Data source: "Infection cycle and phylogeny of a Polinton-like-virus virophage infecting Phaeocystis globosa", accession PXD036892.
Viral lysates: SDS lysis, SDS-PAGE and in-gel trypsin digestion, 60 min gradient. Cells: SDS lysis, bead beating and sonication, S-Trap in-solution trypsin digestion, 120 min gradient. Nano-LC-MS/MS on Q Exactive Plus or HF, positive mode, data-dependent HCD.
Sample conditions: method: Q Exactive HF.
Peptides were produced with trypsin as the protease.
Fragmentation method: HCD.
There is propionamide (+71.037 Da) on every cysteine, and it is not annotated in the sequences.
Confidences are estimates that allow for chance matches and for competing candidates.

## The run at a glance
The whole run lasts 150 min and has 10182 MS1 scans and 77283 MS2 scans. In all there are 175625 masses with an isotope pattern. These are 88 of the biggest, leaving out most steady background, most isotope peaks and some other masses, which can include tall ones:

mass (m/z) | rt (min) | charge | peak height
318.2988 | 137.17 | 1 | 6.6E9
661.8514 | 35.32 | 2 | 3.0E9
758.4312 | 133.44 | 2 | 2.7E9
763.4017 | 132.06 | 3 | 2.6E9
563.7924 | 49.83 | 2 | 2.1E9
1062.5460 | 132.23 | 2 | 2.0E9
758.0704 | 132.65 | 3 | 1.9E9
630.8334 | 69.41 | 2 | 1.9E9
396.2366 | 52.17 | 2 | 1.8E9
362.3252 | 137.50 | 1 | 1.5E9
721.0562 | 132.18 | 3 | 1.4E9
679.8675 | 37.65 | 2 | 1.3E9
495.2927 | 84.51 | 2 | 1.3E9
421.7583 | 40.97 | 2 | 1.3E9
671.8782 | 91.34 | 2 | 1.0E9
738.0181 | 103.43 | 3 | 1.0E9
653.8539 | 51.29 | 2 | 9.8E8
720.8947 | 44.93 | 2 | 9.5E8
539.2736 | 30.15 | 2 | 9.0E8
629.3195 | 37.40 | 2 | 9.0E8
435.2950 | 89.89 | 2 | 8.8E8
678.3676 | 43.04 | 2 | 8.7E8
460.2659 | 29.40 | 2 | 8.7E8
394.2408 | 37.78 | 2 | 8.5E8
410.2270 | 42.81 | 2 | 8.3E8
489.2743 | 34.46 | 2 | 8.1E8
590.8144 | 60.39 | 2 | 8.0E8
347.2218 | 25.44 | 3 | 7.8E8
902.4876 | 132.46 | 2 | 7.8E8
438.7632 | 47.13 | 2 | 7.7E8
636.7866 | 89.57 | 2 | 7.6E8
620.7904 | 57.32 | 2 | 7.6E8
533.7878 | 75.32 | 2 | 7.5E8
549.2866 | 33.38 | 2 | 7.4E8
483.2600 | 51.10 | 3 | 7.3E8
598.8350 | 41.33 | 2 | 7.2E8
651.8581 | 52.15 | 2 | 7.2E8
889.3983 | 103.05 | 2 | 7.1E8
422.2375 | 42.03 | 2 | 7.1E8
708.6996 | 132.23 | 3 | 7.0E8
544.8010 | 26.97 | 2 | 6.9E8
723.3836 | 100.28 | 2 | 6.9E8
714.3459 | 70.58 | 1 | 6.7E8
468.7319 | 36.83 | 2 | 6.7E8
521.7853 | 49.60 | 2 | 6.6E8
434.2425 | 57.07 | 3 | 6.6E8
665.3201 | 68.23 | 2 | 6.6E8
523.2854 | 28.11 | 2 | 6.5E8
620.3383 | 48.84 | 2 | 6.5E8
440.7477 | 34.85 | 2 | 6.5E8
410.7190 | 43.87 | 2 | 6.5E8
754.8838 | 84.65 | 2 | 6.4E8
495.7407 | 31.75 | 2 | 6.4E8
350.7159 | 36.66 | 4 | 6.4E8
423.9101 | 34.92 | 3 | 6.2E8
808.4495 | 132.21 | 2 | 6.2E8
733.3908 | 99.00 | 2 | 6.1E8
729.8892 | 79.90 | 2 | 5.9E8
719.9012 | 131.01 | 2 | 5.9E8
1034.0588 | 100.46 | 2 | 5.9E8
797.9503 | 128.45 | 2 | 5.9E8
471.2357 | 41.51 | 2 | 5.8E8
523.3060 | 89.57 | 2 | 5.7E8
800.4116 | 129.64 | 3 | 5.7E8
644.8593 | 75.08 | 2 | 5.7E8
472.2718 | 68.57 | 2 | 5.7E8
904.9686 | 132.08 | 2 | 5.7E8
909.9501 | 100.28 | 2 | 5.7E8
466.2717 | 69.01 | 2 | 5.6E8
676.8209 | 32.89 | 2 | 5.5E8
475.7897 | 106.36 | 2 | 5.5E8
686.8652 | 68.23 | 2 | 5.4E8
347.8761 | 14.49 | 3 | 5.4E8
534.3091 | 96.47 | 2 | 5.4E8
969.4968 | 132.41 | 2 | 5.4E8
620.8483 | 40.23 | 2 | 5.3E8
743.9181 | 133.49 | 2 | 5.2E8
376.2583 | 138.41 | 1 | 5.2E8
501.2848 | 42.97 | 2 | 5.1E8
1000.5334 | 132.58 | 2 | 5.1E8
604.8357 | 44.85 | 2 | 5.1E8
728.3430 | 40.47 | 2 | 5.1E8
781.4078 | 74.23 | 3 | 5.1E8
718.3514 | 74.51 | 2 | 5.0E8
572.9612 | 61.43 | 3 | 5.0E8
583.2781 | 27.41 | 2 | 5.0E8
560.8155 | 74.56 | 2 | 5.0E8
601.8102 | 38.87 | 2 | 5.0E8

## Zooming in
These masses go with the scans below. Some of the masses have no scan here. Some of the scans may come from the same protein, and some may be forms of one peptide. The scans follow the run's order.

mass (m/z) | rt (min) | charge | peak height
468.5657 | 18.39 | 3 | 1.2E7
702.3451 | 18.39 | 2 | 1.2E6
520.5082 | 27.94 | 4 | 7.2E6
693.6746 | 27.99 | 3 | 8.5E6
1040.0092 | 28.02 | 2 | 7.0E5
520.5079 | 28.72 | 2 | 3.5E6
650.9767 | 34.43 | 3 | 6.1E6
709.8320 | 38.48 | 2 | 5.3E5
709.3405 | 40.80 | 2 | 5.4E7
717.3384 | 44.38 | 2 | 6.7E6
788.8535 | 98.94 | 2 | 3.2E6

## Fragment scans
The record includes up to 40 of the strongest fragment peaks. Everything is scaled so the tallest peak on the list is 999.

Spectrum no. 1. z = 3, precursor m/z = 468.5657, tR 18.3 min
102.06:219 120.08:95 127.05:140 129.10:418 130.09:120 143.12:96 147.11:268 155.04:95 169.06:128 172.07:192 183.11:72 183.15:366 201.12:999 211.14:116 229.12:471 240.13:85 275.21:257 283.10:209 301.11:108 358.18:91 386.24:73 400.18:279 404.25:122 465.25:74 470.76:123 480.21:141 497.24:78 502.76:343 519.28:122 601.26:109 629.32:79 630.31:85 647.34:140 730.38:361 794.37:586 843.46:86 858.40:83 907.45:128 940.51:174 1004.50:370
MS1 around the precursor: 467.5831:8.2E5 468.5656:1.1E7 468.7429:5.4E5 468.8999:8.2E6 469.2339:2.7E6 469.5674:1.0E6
Best candidate: VEGNPIM(ox)QDEKK, 99%
Fragment annotation: imm(E) 102.06, y1-H2O+ 129.10, y1-NH3+ 130.09, y1+ 147.11, int GN 172.07, int PI-CO 183.15, a2+ 201.12, int PI 211.14, b2+ 229.12, y2+ 275.21, int EGN-H2O 283.10, int EGN 301.11, int PIM(ox) 358.18, y3-H2O+ 386.24, b4+ 400.18, y3+ 404.25, y8-CH4SO++ 470.76, b5-NH3+ 480.21, b5+ 497.24, y8++ 502.76, y4+ 519.28, int PIM(ox)QD 601.26, y5-H2O+ 629.32, y5-NH3+ 630.31, y5+ 647.34, y6+ 794.37, y7-CH4SO+ 843.46, y7+ 907.45, y8-CH4SO+ 940.51, y8+ 1004.50

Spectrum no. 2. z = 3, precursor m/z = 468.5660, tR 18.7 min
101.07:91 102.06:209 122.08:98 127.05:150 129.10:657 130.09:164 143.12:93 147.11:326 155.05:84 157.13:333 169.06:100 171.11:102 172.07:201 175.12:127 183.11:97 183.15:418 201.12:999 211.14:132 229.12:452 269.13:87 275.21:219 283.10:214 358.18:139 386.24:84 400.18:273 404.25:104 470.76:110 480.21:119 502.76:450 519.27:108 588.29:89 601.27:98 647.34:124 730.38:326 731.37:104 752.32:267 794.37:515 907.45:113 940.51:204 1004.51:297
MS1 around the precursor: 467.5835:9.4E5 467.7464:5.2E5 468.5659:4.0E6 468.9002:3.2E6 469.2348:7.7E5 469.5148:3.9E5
The same precursor as scan 1 and at about the same time. Recurring here: scan 1's y2+, y3+, y4+, y5+, y6+, y7+, y8+ and y8++.
Best candidate: VEGNPIM(ox)QDEKK, 99%
Fragment annotation: imm(Q) 101.07, imm(E) 102.06, y1-H2O+ 129.10, y1-NH3+ 130.09, y1+ 147.11, int GN 172.07, int PI-CO 183.15, a2+ 201.12, int PI 211.14, b2+ 229.12, int GNP 269.13, y2+ 275.21, int PIM(ox) 358.18, y3-H2O+ 386.24, b4+ 400.18, y3+ 404.25, y8-CH4SO++ 470.76, b5-NH3+ 480.21, y8++ 502.76, y4+ 519.27, y10++ 588.29, int PIM(ox)QD 601.27, y5+ 647.34, y6-CH4SO+ 730.38, y6+ 794.37, y7+ 907.45, y8-CH4SO+ 940.51, y8+ 1004.51

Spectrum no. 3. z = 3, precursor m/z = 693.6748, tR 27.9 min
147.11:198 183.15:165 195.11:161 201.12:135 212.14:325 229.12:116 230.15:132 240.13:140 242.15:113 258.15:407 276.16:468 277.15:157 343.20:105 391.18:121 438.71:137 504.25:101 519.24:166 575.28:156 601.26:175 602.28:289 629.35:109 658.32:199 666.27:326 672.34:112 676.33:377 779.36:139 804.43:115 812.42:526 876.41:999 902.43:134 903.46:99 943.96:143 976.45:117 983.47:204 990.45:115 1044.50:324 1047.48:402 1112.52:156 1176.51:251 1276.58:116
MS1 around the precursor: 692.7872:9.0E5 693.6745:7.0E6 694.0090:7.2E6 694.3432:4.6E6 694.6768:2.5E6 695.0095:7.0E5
Best candidate: KM(ox)EVATKVEGNPIM(ox)QDEK, 99%
Fragment annotation: y1+ 147.11, int EV-CO 201.12, b2-CH4SO+ 212.14, int EV 229.12, int TK 230.15, y2-H2O+ 258.15, y2+ 276.16, y3+ 391.18, y7++ 438.71, b4+ 504.25, y4+ 519.24, b5+ 575.28, int PIM(ox)QD 601.26, y5-CH4SO+ 602.28, b6-H2O+ 658.32, y5+ 666.27, b6+ 676.33, y6+ 779.36, b7+ 804.43, y7-CH4SO+ 812.42, y7+ 876.41, b16++ 902.43, y9-CH4SO+ 983.47, y8+ 990.45, y9+ 1047.48, y10-CH4SO+ 1112.52, y10+ 1176.51

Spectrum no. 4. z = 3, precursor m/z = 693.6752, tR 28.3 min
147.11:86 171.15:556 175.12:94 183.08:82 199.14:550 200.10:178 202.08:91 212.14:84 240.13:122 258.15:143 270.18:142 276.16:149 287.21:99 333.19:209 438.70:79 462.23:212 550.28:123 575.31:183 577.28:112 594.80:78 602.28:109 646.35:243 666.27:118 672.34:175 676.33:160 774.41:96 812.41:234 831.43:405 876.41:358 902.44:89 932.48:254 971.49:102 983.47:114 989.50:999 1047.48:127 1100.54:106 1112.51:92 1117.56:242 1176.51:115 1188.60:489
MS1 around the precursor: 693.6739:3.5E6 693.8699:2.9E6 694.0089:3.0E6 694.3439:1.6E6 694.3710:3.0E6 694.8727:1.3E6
Same precursor as scan 3 and at about the same time. Shared peaks include scan 3's b16++, y1+, y2+, y5+, y7+, y7++, y9+ and y10+.
Best candidate: KM(ox)EVATKVEGNPIM(ox)QDEK, 90%
Fragment annotation: y1+ 147.11, b2-CH4SO+ 212.14, y2-H2O+ 258.15, y2+ 276.16, y7++ 438.70, y5-CH4SO+ 602.28, y5+ 666.27, precursor-CH4SO+++ 672.34, b6+ 676.33, y7-CH4SO+ 812.41, y7+ 876.41, b16++ 902.44, y9-CH4SO+ 983.47, y9+ 1047.48, y10-CH4SO+ 1112.51, y10+ 1176.51

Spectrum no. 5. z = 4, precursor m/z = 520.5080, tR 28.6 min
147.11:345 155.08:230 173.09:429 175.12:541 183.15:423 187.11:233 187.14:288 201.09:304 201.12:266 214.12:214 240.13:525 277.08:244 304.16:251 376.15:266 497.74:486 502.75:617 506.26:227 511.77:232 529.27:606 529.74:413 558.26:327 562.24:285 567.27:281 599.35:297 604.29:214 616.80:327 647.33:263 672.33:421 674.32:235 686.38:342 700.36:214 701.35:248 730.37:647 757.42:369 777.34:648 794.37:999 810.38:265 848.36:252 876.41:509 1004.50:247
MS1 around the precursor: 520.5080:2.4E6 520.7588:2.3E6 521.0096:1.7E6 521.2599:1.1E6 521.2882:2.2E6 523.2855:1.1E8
Compared with scan 2, the neutral mass is about 675.33 Da heavier. Shared peaks include that scan's y1+, y5+, y6+, y8+ and y8++.
Best candidate: M(ox)EVATKVEGNPIM(ox)QDEKK, 90%
Fragment annotation: y1+ 147.11, b2+ 277.08, b3+ 376.15, y8++ 502.75, b10-NH3++ 529.74, y5+ 647.33, y6-CH4SO+ 730.37, y6-NH3+ 777.34, y6+ 794.37, y8+ 1004.50

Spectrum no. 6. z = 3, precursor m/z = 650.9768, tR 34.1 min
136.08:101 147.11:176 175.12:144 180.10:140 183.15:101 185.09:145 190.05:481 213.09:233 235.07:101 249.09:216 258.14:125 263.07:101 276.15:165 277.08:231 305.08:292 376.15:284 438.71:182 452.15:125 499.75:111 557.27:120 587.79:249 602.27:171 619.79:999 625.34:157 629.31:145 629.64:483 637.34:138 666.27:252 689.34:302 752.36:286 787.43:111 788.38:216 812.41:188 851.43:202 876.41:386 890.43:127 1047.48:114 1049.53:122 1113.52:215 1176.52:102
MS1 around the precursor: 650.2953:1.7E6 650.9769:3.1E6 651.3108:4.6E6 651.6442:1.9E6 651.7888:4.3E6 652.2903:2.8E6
Compared with scan 3, this peptide measures about 128.09 Da lighter. The peaks in common include that scan's y1+, y2+, y5+, y7+, y7++, y9+ and y10+. Moved by the same mass: that scan's b4+ to 376.15 (b3+ here).
Best candidate: M(ox)EVATKVEGNPIM(ox)QDEK, 99%
Fragment annotation: y1+ 147.11, b2-CH4SO+ 213.09, a2+ 249.09, y2-H2O+ 258.14, y2+ 276.15, b2+ 277.08, b3+ 376.15, y7++ 438.71, y5-CH4SO+ 602.27, precursor-CH4SO+++ 629.64, y5+ 666.27, y14++ 788.38, y7-CH4SO+ 812.41, y7+ 876.41, y9+ 1047.48, y10+ 1176.52

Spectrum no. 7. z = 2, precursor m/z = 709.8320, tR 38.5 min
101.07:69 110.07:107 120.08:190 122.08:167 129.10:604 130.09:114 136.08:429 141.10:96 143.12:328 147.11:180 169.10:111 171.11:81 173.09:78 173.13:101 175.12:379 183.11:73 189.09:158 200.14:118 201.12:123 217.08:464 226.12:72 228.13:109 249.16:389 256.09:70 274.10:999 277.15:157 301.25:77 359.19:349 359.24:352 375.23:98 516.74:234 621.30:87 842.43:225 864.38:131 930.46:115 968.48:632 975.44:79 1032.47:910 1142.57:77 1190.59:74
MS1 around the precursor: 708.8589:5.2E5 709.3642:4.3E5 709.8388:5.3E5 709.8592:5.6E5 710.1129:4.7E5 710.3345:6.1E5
Best candidate: SEGIPANEM(ox)N(deam)ALR, 98%
Fragment annotation: int PA-CO 141.10, int GI-CO 143.12, int PA 169.10, int GI 171.11, y1+ 175.12, a2+ 189.09, b2+ 217.08, b3-H2O+ 256.09, b3+ 274.10, y3+ 359.24, y9++ 516.74, y5+ 621.30, y7+ 864.38, y9-CH4SO+ 968.48, y9+ 1032.47

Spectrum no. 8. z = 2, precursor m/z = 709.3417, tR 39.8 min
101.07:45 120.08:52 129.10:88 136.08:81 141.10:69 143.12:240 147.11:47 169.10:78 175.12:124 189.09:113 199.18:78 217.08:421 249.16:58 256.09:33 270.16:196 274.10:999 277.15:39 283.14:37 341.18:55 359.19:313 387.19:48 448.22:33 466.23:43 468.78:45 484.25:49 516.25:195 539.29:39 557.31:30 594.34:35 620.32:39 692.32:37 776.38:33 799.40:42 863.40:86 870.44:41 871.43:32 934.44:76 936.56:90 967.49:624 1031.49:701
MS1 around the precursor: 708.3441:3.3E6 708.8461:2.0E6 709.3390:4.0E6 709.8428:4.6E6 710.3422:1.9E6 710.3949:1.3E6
Against scan 7, the neutral mass is about 0.98 Da lighter. Shared peaks include that scan's b2+, b3+ and y1+. Shifted by that mass, divided by the ion's charge: scan 7's y5+ to 620.32, y7+ to 863.40, y9+ to 1031.49, y9++ to 516.25.
Best candidate: SEGIPANEM(ox)NALR, 99%
Fragment annotation: int PA-CO 141.10, int PA 169.10, y1+ 175.12, a2+ 189.09, b2+ 217.08, b3-H2O+ 256.09, b3+ 274.10, int PAN 283.14, a4+ 359.19, b4+ 387.19, b5-H2O+ 466.23, y9-CH4SO++ 484.25, y9++ 516.25, y5+ 620.32, y7-CH4SO+ 799.40, y7+ 863.40, y8-CH4SO+ 870.44, y8+ 934.44, y9-CH4SO+ 967.49, y9+ 1031.49

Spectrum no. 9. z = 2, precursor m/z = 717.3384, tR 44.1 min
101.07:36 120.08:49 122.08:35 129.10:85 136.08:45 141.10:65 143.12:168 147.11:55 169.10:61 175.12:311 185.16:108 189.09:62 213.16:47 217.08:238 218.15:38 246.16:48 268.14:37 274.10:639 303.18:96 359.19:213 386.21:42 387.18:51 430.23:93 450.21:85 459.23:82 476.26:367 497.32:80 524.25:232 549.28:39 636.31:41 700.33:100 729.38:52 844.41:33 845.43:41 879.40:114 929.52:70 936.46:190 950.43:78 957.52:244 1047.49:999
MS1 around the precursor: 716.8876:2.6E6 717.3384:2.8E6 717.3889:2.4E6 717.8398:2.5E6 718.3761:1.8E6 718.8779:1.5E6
Relative to scan 8, the neutral mass is about 15.99 Da heavier. Recurring here: scan 8's b2+, b3+ and y1+. Moved by the same mass, divided by the ion's charge: scan 8's y5+ to 636.31, y7+ to 879.40, y8+ to 950.43, y9+ to 1047.49, y9++ to 524.25.
Best candidate: SEGIPANEM(diox)NALR, 85%
Fragment annotation: int PA-CO 141.10, int PA 169.10, y1+ 175.12, a2+ 189.09, b2+ 217.08, b3+ 274.10, y9++ 524.25, y5+ 636.31, y7+ 879.40, y8+ 950.43, y9+ 1047.49

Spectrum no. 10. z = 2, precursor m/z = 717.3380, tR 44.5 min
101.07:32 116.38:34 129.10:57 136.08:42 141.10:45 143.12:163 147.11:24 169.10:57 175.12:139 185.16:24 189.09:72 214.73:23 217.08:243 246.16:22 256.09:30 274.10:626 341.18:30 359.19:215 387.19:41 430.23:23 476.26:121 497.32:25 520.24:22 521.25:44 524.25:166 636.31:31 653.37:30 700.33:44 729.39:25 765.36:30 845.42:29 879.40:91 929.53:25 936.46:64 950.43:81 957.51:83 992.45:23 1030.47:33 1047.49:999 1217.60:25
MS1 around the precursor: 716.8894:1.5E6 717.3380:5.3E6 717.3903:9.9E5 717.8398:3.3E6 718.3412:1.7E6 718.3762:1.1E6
Same precursor as scan 9 and at about the same time. The peaks in common include scan 9's b2+, b3+, y1+, y5+, y7+, y8+, y9+ and y9++.
Best candidate: SEGIPANEM(diox)NALR, 85%
Fragment annotation: int PA-CO 141.10, int PA 169.10, y1+ 175.12, a2+ 189.09, b2+ 217.08, b3-H2O+ 256.09, b3+ 274.10, a4+ 359.19, b4+ 387.19, y9++ 524.25, y5+ 636.31, y6+ 765.36, y7+ 879.40, y8+ 950.43, y9-NH3+ 1030.47, y9+ 1047.49, y11+ 1217.60

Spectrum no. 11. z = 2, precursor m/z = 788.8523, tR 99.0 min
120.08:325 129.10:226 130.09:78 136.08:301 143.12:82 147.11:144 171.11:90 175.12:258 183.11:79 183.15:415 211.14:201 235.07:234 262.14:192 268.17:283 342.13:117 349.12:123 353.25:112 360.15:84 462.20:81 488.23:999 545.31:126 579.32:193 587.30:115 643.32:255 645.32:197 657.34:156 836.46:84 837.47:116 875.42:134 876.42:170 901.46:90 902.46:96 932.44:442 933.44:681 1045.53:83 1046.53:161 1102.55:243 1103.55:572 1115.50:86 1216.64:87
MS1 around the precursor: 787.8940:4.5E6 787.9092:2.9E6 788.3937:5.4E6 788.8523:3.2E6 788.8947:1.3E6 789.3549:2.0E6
Best candidate: M(ox)SNIW(diox)FYVPEDK, 85%
Fragment annotation: imm(F) 120.08, y1-H2O+ 129.10, y1-NH3+ 130.09, imm(Y) 136.08, y1+ 147.11, b2+ 235.07, y2+ 262.14, int PED 342.13, b3+ 349.12, b4+ 462.20, y4+ 488.23, y5+ 587.30, y8+ 1115.50

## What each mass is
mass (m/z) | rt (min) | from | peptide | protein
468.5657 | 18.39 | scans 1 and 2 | VEGNPIM(ox)QDEKK | inorganic diphosphatase (A0A7S0EXL4)
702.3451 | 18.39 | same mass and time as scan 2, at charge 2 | VEGNPIM(ox)QDEKK | inorganic diphosphatase (A0A7S0EXL4)
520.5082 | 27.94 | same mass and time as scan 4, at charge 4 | KM(ox)EVATKVEGNPIM(ox)QDEK | inorganic diphosphatase (A0A7S0EXL4)
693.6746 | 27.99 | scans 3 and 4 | KM(ox)EVATKVEGNPIM(ox)QDEK | inorganic diphosphatase (A0A7S0EXL4)
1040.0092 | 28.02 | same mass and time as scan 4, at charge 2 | KM(ox)EVATKVEGNPIM(ox)QDEK | inorganic diphosphatase (A0A7S0EXL4)
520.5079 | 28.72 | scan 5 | M(ox)EVATKVEGNPIM(ox)QDEKK | inorganic diphosphatase (A0A7S0EXL4)
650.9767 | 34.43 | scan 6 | M(ox)EVATKVEGNPIM(ox)QDEK | inorganic diphosphatase (A0A7S0EXL4)
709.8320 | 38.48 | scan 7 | SEGIPANEM(ox)N(deam)ALR | 50S ribosomal protein L10 (A0A7S0HIH1)
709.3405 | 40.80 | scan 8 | SEGIPANEM(ox)NALR | 50S ribosomal protein L10 (A0A7S0HIH1)
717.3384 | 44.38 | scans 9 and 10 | SEGIPANEM(diox)NALR | 50S ribosomal protein L10 (A0A7S0HIH1)
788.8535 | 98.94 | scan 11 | M(ox)SNIW(diox)FYVPEDK | 50S ribosomal protein L10 (A0A7S0HIH1)

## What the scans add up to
- Scans 1, 2, 3, 4, 5 and 6: 4 peptides of inorganic diphosphatase (PANT1444_LOCUS14568, A0A7S0EXL4, Phaeocystis antarctica). These scans cover residues 97-115 of its 280 residues.
- Scans 7, 8, 9, 10 and 11: 2 peptides of 50S ribosomal protein L10 (PANT1444_LOCUS6068, A0A7S0HIH1, Phaeocystis antarctica). These scans cover residues 85-97 and 139-150 of its 256 residues.